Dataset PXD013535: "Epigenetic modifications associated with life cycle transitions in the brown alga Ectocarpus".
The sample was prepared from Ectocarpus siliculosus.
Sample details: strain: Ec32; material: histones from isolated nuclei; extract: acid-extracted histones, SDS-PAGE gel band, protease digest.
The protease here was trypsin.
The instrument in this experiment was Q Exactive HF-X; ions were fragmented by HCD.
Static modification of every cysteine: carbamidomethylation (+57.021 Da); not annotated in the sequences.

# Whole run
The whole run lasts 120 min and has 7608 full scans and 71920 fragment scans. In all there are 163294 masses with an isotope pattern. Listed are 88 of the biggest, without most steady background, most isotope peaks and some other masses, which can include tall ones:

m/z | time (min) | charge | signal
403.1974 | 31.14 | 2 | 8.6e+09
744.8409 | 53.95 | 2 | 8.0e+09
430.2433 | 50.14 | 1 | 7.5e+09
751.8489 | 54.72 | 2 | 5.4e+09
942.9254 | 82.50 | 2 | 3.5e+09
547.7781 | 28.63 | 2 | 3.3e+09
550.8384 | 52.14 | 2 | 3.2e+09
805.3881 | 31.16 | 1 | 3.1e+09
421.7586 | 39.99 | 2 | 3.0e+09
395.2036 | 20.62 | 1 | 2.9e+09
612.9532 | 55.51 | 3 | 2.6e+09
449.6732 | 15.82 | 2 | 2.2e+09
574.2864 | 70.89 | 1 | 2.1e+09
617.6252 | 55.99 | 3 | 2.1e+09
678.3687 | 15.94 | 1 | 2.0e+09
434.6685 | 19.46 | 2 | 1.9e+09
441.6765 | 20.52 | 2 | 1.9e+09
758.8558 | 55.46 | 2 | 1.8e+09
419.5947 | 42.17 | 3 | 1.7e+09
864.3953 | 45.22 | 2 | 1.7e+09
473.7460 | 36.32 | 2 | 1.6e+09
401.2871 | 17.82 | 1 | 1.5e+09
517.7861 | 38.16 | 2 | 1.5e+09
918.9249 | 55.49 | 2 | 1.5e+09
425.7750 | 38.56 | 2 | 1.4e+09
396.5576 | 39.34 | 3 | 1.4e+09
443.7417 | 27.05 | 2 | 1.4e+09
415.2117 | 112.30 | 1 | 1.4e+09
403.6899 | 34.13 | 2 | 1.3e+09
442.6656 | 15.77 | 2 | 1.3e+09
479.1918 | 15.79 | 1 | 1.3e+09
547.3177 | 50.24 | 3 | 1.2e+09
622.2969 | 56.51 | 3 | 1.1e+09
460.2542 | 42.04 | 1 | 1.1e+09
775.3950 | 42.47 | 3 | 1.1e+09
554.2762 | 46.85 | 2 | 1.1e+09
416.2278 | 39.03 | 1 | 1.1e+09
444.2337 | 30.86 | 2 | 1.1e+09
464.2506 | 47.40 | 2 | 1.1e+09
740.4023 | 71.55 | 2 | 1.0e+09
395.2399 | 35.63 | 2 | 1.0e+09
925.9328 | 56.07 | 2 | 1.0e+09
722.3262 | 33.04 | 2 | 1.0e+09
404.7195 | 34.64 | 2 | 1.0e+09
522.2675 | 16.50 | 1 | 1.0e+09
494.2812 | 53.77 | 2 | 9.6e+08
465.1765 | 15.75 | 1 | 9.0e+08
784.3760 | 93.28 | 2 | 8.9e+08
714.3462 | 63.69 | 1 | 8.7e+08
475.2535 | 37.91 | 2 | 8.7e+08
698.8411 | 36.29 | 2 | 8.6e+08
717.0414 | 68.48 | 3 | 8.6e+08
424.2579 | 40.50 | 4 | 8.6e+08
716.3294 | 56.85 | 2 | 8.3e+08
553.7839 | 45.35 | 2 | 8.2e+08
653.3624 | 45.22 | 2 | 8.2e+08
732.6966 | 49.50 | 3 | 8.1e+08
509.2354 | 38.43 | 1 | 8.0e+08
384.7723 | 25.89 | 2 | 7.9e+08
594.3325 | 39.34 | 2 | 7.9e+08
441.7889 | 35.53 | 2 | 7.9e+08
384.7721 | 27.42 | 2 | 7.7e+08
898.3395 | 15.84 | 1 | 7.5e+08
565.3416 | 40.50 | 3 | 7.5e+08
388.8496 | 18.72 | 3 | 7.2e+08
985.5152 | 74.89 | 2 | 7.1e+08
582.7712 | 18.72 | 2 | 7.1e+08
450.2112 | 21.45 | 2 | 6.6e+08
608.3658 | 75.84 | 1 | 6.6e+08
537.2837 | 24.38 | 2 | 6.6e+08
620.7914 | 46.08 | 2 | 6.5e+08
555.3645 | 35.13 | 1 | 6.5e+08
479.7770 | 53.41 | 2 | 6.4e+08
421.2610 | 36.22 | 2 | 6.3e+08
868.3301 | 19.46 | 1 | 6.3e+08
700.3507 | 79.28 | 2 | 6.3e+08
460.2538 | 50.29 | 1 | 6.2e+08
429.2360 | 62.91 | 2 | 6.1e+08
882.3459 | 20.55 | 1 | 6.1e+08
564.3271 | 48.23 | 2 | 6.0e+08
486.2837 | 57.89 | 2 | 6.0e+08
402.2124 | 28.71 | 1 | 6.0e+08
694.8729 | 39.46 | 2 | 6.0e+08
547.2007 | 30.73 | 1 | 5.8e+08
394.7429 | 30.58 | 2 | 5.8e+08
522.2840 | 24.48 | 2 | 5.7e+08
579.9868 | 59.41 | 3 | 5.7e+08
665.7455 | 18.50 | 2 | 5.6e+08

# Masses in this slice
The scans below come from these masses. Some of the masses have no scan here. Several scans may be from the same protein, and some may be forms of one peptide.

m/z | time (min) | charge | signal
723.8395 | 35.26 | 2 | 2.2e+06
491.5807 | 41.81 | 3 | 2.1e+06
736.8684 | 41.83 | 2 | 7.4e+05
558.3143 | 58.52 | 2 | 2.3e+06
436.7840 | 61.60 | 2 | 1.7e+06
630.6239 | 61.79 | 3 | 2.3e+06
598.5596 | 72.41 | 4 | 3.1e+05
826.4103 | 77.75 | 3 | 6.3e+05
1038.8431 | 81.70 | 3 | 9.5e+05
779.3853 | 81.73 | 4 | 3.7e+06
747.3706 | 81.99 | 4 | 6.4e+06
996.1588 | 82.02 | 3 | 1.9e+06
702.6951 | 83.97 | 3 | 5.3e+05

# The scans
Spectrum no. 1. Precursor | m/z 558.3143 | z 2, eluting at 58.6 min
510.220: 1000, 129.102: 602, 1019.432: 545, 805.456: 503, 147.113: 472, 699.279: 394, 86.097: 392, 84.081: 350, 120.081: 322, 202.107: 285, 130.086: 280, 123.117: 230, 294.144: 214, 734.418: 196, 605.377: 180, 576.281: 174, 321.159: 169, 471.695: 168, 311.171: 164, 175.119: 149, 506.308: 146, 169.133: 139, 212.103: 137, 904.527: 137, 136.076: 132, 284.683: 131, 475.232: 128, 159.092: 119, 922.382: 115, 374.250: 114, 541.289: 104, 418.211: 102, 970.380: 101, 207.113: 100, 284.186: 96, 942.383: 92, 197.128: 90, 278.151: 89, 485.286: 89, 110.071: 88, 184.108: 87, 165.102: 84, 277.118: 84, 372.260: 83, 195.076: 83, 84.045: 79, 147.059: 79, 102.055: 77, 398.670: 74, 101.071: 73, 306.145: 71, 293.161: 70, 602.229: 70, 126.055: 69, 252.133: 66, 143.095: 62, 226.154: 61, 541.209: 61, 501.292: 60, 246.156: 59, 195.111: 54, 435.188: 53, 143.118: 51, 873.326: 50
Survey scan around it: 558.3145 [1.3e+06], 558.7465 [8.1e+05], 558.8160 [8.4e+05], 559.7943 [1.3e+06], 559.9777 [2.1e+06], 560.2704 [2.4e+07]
Assignment: NPVAEVFIAR
Estimated confidence: 99%
Source protein: Spondin domain-containing protein (Esi_0057_0084, D7G4K4)
What each peak is: 84.045 = Imm-E-H2O; 86.097 = Imm-L/I; 102.055 = Imm-E; 120.081 = Imm-F; 175.119 = y1; 184.108 = a2; 195.076 = b2-NH3; 212.103 = b2; 246.156 = y2; 293.161 = b3-H2O; 294.144 = b3-NH3; 311.171 = b3; 501.292 = y9(2+); 506.308 = y4; 605.377 = y5; 734.418 = y6; 805.456 = y7; 904.527 = y8

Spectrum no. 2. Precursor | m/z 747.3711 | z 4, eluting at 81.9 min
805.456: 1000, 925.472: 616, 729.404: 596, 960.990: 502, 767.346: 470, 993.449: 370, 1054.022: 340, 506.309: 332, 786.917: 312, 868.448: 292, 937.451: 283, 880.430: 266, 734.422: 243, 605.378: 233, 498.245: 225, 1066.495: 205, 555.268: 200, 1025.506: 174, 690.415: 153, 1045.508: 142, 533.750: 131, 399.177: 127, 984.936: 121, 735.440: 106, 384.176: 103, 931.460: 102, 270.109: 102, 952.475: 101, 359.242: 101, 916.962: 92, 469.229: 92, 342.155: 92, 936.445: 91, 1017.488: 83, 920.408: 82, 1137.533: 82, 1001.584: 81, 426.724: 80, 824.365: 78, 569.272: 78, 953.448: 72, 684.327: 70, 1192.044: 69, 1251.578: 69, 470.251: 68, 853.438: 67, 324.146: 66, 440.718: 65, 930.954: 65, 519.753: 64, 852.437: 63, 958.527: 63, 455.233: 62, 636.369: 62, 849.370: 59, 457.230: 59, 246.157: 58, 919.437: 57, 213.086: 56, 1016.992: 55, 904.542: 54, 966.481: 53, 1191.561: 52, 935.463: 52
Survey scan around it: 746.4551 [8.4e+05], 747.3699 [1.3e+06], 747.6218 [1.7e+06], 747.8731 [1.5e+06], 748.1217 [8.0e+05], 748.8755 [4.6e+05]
Relative to scan 1, the neutral mass is about 1870.84 Da heavier. The peaks in common include that scan's y2, y4, y5, y6 and y7.
Assignment: GFHGVGPDLGEANYDWRNPVAEVFIAR
Estimated confidence: 99%
Source protein: Spondin domain-containing protein (Esi_0057_0084, D7G4K4)
What each peak is: 213.086 = PD internal; 246.157 = y2; 270.109 = GPD internal; 324.146 = b3-H2O; 342.155 = b3; 359.242 = y3; 384.176 = b8(2+); 399.177 = b4; 440.718 = b9(2+); 457.230 = WRN internal; 469.229 = b10(2+); 470.251 = a5; 498.245 = b5; 506.309 = y4; 533.750 = b11(2+); 555.268 = b6; 569.272 = b12(2+); 605.378 = y5; 636.369 = y11(2+); 729.404 = y12(2+); 734.422 = y6; 767.346 = b8; 786.917 = y13(2+); 805.456 = y7; 849.370 = b16-H2O(2+); 852.437 = a9; 853.438 = a9+i; 868.448 = y14(2+); 880.430 = b9; 916.962 = y15-NH3(2+); 919.437 = b10-H2O; 925.472 = y15(2+); 937.451 = b10; 952.475 = y16-NH3(2+); 960.990 = y16(2+); 984.936 = b18-NH3(2+); 993.449 = b18(2+); 1001.584 = y9; 1016.992 = y17-NH3(2+); 1017.488 = y17-NH3(2+)+i; 1025.506 = y17(2+); 1045.508 = y18-NH3(2+); 1054.022 = y18(2+); 1066.495 = b11; 1137.533 = b12; 1191.561 = b22(2+); 1251.578 = b13

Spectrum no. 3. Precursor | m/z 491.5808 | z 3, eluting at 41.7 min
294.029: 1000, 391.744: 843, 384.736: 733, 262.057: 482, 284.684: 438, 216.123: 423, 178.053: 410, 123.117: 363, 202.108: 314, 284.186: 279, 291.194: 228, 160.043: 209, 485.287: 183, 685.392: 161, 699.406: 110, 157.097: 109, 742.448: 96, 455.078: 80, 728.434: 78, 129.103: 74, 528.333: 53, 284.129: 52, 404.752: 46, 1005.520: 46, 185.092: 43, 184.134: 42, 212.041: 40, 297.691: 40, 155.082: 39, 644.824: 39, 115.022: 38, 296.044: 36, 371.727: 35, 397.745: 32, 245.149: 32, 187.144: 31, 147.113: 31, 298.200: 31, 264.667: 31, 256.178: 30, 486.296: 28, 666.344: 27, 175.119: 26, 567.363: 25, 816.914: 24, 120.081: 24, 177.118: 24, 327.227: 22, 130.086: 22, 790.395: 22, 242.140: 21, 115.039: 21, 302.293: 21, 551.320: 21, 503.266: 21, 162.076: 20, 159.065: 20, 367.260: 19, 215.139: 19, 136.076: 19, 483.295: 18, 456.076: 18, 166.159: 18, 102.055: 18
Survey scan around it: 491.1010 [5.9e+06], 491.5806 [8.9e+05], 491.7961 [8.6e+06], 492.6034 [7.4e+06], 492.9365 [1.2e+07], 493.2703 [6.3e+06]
Assignment: SPPGEPEIDFKEK
Estimated confidence: 90%
Source protein: DUF1279 domain-containing protein (Esi_0264_0026, D8LJS4)
What each peak is: 102.055 = Imm-E; 120.081 = Imm-F; 129.103 = y1-H2O; 130.086 = y1-NH3; 147.113 = y1; 157.097 = a2; 185.092 = b2; 503.266 = y8(2+); 551.320 = y4; 644.824 = y11(2+); 666.344 = y5; 1005.520 = y8

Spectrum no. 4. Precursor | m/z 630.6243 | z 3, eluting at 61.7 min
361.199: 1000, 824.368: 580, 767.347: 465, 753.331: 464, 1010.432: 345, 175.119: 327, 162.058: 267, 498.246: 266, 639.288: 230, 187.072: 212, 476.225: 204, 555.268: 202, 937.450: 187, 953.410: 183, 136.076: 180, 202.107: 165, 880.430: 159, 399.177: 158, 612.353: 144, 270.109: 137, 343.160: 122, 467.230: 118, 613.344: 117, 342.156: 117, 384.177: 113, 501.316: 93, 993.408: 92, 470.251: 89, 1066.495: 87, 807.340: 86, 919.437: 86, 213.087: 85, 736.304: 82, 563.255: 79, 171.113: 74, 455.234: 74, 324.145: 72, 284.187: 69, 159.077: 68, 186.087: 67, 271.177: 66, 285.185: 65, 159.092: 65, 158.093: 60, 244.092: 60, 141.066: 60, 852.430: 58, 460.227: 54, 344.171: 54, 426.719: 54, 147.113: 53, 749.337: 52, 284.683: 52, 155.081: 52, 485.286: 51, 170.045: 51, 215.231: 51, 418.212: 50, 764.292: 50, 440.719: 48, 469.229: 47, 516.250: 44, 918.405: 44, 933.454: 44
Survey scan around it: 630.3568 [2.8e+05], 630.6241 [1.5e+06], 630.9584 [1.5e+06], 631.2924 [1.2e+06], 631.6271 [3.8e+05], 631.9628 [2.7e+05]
Against scan 2, this peptide measures about 1096.60 Da lighter. Recurring here: scan 2's b6, b8, b8(2+), b9, b9(2+), b10, b10(2+) and b11.
Assignment: GFHGVGPDLGEANYDWR
Estimated confidence: 99%
Source protein: Spondin domain-containing protein (Esi_0057_0084, D7G4K4)
What each peak is: 136.076 = Imm-Y; 155.081 = GP internal; 158.093 = y1-NH3; 159.077 = GE-CO internal; 159.092 = Imm-W; 171.113 = LG internal; 175.119 = y1; 186.087 = AN internal; 187.072 = GE internal; 213.087 = PD internal; 270.109 = GPD internal; 324.145 = b3-H2O; 342.156 = b3; 344.171 = y2-NH3; 361.199 = y2; 384.177 = b8(2+); 399.177 = b4; 440.719 = b9(2+); 460.227 = b10-H2O(2+); 469.229 = b10(2+); 470.251 = a5; 476.225 = y3; 498.246 = b5; 555.268 = b6; 639.288 = y4; 736.304 = y5-NH3; 749.337 = b8-H2O; 753.331 = y5; 767.347 = b8; 807.340 = y6-NH3; 824.368 = y6; 852.430 = a9; 880.430 = b9; 919.437 = b10-H2O; 937.450 = b10; 953.410 = y7; 993.408 = y8-NH3; 1010.432 = y8; 1066.495 = b11

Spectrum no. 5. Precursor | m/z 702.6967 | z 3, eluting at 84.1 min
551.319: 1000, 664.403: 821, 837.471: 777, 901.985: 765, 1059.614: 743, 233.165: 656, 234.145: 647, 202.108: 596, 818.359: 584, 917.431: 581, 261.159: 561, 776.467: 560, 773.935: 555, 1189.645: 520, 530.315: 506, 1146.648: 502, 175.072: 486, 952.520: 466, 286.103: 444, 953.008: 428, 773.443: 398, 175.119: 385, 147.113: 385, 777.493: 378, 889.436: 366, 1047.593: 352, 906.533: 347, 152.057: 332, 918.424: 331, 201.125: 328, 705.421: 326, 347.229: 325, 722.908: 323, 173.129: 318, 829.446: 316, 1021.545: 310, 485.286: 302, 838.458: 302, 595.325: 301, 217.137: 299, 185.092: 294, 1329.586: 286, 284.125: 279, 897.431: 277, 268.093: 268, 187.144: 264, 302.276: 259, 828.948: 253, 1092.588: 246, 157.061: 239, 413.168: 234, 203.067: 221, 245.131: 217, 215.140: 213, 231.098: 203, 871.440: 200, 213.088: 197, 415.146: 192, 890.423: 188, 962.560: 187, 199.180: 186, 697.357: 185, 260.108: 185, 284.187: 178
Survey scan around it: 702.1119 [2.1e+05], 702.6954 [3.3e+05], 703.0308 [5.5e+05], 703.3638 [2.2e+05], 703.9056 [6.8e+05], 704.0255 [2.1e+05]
Assignment: DSTEQTRVPADELLGFLSK
Estimated confidence: 99%
Source protein: Glycyl-tRNA Synthetase (C-terminal region) (GLYRS, D7FHU1)
What each peak is: 147.113 = y1; 173.129 = LS-CO internal; 175.072 = a2; 201.125 = LS internal; 203.067 = b2; 213.088 = TE-H2O internal; 231.098 = TE internal; 233.165 = FL-CO internal; 234.145 = y2; 261.159 = FL internal; 284.125 = PAD internal; 286.103 = b3-H2O; 347.229 = y3; 413.168 = PADE internal; 415.146 = b4-H2O; 485.286 = QTRV internal; 551.319 = y5; 595.325 = y11(2+); 664.403 = y6; 722.908 = y13(2+); 773.443 = y14(2+); 777.493 = y7; 818.359 = b7; 828.948 = y15-NH3(2+); 829.446 = y15-NH3(2+)+i; 837.471 = y15(2+); 871.440 = b16-H2O(2+); 889.436 = a8; 901.985 = y16(2+); 906.533 = y8; 917.431 = b8; 952.520 = y17(2+); 1021.545 = y9; 1092.588 = y10; 1189.645 = y11; 1329.586 = b12

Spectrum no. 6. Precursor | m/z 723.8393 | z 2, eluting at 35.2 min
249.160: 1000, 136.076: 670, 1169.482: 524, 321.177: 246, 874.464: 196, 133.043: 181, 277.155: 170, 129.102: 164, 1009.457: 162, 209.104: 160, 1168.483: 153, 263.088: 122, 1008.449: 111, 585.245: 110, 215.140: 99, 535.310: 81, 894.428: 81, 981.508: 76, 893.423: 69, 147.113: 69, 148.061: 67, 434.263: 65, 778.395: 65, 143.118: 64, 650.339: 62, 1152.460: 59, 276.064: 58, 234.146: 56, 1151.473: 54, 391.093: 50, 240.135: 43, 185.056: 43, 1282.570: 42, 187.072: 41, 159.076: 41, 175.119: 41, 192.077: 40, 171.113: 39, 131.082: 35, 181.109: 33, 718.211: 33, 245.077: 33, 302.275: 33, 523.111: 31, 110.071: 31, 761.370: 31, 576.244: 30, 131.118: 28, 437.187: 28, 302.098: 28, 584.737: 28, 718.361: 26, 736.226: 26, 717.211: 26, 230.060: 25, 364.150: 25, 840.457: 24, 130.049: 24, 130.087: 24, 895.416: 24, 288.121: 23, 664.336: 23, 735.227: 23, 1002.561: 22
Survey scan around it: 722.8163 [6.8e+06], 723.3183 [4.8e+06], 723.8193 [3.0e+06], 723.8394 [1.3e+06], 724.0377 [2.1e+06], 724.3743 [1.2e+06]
Assignment: GLLNKNEASADADE
Estimated confidence: 90%
Source protein: DUF1279 domain-containing protein (Esi_0264_0026, D8LJS4)
What each peak is: 130.049 = y1-H2O; 143.118 = a2; 148.061 = y1; 171.113 = b2; 245.077 = y2-H2O; 263.088 = y2; 840.457 = b8; 981.508 = b10-NH3; 1282.570 = b13-NH3
Likely interfering peptide: YICDNQDTISSK, 2+, precursor 722.32. Ions: 147.113 = y1; 234.146 = y2; 277.155 = b2; 321.177 = y3; 434.263 = y4; 437.187 = b3; 535.310 = y5; 650.339 = y6; 778.395 = y7

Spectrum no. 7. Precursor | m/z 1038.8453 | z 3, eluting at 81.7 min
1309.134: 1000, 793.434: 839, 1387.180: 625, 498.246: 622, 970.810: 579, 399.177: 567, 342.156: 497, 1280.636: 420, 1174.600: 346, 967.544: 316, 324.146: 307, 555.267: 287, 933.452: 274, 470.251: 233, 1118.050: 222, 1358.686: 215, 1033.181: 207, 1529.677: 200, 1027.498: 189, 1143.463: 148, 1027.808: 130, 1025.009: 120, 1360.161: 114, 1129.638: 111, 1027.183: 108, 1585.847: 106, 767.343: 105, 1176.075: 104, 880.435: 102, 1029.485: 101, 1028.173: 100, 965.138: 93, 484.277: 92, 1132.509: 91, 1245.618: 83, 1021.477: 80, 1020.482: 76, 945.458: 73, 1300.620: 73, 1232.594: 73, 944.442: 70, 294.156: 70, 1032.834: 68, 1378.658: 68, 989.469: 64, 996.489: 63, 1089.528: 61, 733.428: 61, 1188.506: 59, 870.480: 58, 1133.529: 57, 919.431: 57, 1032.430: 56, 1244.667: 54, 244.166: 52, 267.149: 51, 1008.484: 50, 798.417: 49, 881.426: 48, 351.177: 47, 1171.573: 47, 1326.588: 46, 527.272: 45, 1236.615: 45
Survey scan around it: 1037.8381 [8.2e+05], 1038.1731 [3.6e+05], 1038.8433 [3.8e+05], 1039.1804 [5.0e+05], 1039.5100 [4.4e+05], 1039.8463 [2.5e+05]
Against scan 2, this peptide measures about 128.06 Da heavier. Recurring here: that scan's b3, b4, b5, b6, b8 and b9. Shifted by that mass, divided by the ion's charge: scan 2's y5 to 733.428 (y6 here), y9 to 1129.638 (y10 here), y12(2+) to 793.434 (y13(2+) here), y16(2+) to 1025.009 (y17(2+) here), y17(2+) to 1089.528 (y18(2+) here).
Assignment: GFHGVGPDLGEANYDWRNPVAEVFIARQ
Estimated confidence: 90%
Source protein: Spondin domain-containing protein (Esi_0057_0084, D7G4K4)
What each peak is: 294.156 = HGV internal; 324.146 = b3-H2O; 342.156 = b3; 351.177 = HGVG internal; 399.177 = b4; 470.251 = a5; 498.246 = b5; 527.272 = a6; 555.267 = b6; 733.428 = y6; 767.343 = b8; 793.434 = y13(2+); 880.435 = b9; 919.431 = b10-H2O; 970.810 = y26(3+); 1025.009 = y17(2+); 1032.834 = parent-H2O(3+); 1033.181 = parent-NH3(3+); 1089.528 = y18(2+); 1118.050 = y19(2+); 1129.638 = y10; 1174.600 = y20(2+); 1232.594 = b23-NH3(2+); 1280.636 = y22(2+); 1300.620 = y23-NH3(2+); 1309.134 = y23(2+); 1358.686 = y24(2+); 1378.658 = y25-NH3(2+); 1387.180 = y25(2+); 1529.677 = b15; 1585.847 = y13

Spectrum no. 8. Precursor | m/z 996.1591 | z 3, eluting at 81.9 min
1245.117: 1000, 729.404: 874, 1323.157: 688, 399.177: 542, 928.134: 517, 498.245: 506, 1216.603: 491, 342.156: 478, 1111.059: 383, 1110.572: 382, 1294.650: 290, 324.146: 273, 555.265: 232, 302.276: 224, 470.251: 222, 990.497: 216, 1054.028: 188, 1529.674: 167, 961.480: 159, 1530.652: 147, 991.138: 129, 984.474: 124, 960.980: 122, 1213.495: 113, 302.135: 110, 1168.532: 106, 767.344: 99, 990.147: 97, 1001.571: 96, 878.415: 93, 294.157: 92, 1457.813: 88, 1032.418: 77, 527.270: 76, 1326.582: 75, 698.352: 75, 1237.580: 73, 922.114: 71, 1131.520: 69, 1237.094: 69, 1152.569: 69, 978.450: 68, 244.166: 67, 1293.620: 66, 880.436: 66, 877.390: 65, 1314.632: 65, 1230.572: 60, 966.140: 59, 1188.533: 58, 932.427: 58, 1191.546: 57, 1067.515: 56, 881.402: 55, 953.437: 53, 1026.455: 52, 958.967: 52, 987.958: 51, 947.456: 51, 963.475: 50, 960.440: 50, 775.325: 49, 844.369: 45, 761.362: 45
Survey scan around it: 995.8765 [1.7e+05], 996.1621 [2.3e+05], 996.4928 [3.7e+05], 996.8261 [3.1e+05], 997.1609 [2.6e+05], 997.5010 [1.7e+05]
The same neutral mass as scan 2, at another charge and at about the same time. The peaks in common include scan 2's b6, b8, b9, b22(2+), y9, y12(2+), y16(2+) and y18(2+).
Assignment: GFHGVGPDLGEANYDWRNPVAEVFIAR
Estimated confidence: 90%
Source protein: Spondin domain-containing protein (Esi_0057_0084, D7G4K4)
What each peak is: 294.157 = HGV internal; 324.146 = b3-H2O; 342.156 = b3; 399.177 = b4; 470.251 = a5; 498.245 = b5; 527.270 = a6; 555.265 = b6; 729.404 = y12(2+); 767.344 = b8; 880.436 = b9; 928.134 = y25(3+); 960.980 = y16(2+); 961.480 = y16(2+)+i; 990.147 = parent-H2O(3+); 990.497 = parent-NH3(3+); 1001.571 = y9; 1054.028 = y18(2+); 1110.572 = y19(2+); 1191.546 = b22(2+); 1216.603 = y21(2+); 1245.117 = y22(2+); 1294.650 = y23(2+); 1314.632 = b24(2+); 1323.157 = y24(2+); 1457.813 = y12; 1529.674 = b15

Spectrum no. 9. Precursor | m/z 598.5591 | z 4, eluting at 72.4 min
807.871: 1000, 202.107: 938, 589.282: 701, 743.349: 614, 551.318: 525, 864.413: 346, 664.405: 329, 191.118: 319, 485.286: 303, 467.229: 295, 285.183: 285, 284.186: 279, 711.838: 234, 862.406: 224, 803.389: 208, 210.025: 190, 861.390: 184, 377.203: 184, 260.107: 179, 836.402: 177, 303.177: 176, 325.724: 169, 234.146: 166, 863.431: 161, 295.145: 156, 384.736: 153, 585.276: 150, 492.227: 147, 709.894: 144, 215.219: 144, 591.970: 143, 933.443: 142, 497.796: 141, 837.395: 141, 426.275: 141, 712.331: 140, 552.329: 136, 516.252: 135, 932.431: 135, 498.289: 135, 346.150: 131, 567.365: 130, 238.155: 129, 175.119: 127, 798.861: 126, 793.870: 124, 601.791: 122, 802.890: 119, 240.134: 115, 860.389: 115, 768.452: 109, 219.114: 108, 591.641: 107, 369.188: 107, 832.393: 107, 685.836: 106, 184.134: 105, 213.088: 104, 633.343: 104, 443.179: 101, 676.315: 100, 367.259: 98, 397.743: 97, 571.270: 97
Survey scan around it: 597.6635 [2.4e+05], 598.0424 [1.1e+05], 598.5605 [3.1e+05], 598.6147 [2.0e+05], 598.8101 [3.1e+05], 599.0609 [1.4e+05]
Compared with scan 5, the neutral mass is about 285.14 Da heavier. Shared peaks include scan 5's y2, y5 and y6.
Assignment: ERDSTEQTRVPADELLGFLSK
Estimated confidence: 90%
Source protein: Glycyl-tRNA Synthetase (C-terminal region) (GLYRS, D7FHU1)
What each peak is: 234.146 = y2; 485.286 = QTRV internal; 551.318 = y5; 601.791 = b10(2+); 664.405 = y6; 685.836 = b12(2+); 743.349 = b13(2+); 798.861 = b14-H2O(2+); 807.871 = b14(2+); 864.413 = b15(2+)

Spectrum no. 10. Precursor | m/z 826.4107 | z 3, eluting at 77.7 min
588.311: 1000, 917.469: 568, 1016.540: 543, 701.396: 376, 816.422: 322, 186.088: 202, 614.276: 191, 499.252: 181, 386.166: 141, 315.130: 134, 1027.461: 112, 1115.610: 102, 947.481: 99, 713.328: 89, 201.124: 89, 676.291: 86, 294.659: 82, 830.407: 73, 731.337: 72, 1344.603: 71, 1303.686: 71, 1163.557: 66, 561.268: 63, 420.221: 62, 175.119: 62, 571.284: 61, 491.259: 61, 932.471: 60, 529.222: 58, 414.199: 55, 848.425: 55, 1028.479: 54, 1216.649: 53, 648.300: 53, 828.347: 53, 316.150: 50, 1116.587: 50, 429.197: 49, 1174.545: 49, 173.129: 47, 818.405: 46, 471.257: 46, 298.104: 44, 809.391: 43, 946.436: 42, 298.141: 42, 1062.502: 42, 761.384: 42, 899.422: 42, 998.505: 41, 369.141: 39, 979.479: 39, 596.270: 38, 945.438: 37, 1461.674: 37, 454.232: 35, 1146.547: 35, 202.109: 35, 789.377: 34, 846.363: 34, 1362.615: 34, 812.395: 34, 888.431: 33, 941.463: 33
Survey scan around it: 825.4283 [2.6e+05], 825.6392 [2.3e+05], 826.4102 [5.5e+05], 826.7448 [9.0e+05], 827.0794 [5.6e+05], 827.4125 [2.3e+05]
Assignment: GQEALDPSTGAFSTVVTDIPAGSSR[Methyl]
Estimated confidence: 99%
Source protein: VWFD domain-containing protein (Esi_0539_0003, D7G3X5)
What each peak is: 173.129 = TV-CO internal; 186.088 = b2; 201.124 = TV internal; 294.659 = y6(2+); 298.104 = b3-NH3; 298.141 = VTD-H2O internal; 315.130 = b3; 316.150 = VTD internal; 369.141 = b4-NH3; 386.166 = b4; 414.199 = PSTGA internal; 420.221 = y4; 429.197 = EALD internal; 471.257 = a5; 491.259 = y5; 499.252 = b5; 561.268 = PSTGAF internal; 571.284 = y6-NH3; 588.311 = y6; 596.270 = b6-H2O; 614.276 = b6; 701.396 = y7; 816.422 = y8; 899.422 = b9; 917.469 = y9; 932.471 = y19(2+); 1016.540 = y10; 1027.461 = b11; 1115.610 = y11; 1146.547 = a12; 1174.545 = b12; 1216.649 = y12; 1303.686 = y13; 1344.603 = b14-H2O; 1362.615 = b14; 1461.674 = b15

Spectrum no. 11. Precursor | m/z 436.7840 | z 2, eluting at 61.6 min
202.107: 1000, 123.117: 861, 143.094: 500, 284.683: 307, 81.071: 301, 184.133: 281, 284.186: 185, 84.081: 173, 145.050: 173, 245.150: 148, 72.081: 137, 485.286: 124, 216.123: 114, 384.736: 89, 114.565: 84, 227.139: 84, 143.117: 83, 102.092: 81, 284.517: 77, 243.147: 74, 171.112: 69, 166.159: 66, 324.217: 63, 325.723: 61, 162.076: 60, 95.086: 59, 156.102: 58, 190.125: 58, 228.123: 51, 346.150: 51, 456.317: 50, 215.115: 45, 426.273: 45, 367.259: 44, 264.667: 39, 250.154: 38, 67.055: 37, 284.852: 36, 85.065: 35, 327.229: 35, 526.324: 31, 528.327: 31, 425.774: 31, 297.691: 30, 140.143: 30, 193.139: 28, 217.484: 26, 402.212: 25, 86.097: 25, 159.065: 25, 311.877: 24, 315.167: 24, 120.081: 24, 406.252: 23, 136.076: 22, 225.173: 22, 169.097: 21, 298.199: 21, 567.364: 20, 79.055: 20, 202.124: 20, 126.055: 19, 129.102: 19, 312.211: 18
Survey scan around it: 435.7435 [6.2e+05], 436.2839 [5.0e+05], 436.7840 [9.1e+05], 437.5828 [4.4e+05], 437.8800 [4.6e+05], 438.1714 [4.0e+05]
Assignment: VAVFPLVK
Estimated confidence: 90%
Source protein: Glycyl-tRNA Synthetase (C-terminal region) (GLYRS, D7FHU1)
What each peak is: 72.081 = Imm-V; 84.081 = Imm-K-NH3; 86.097 = Imm-L/I; 120.081 = Imm-F; 129.102 = y1-H2O; 143.117 = a2; 171.112 = b2; 456.317 = y4

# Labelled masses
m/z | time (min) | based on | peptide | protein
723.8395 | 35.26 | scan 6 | GLLNKNEASADADE | DUF1279 domain-containing protein (D8LJS4)
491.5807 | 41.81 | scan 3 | SPPGEPEIDFKEK | DUF1279 domain-containing protein (D8LJS4)
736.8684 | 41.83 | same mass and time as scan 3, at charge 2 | SPPGEPEIDFKEK | DUF1279 domain-containing protein (D8LJS4)
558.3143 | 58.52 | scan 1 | NPVAEVFIAR | Spondin domain-containing protein (D7G4K4)
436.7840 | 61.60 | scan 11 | VAVFPLVK | GLYRS
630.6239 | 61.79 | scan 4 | GFHGVGPDLGEANYDWR | Spondin domain-containing protein (D7G4K4)
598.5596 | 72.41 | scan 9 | ERDSTEQTRVPADELLGFLSK | GLYRS
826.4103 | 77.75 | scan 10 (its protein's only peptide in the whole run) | GQEALDPSTGAFSTVVTDIPAGSSR[Methyl] | VWFD domain-containing protein (D7G3X5) (rests on one peptide)
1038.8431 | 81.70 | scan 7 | GFHGVGPDLGEANYDWRNPVAEVFIARQ | Spondin domain-containing protein (D7G4K4)
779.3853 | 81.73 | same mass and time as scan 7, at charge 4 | GFHGVGPDLGEANYDWRNPVAEVFIARQ | Spondin domain-containing protein (D7G4K4)
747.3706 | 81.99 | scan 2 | GFHGVGPDLGEANYDWRNPVAEVFIAR | Spondin domain-containing protein (D7G4K4)
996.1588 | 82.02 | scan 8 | GFHGVGPDLGEANYDWRNPVAEVFIAR | Spondin domain-containing protein (D7G4K4)
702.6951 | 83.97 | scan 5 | DSTEQTRVPADELLGFLSK | GLYRS

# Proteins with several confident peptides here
- Scans 1, 2, 4, 7 and 8: 4 peptides of Spondin domain-containing protein (Esi_0057_0084, D7G4K4). These scans cover residues 191-218 of its 218 residues.
- Scans 3 and 6: 2 peptides of DUF1279 domain-containing protein (Esi_0264_0026, D8LJS4). These scans cover residues 83-95 and 181-194 of its 194 residues.
- Scans 5, 9 and 11: 3 peptides of Glycyl-tRNA Synthetase (C-terminal region) (GLYRS, D7FHU1). These scans cover residues 59-66 and 129-149 of its 154 residues.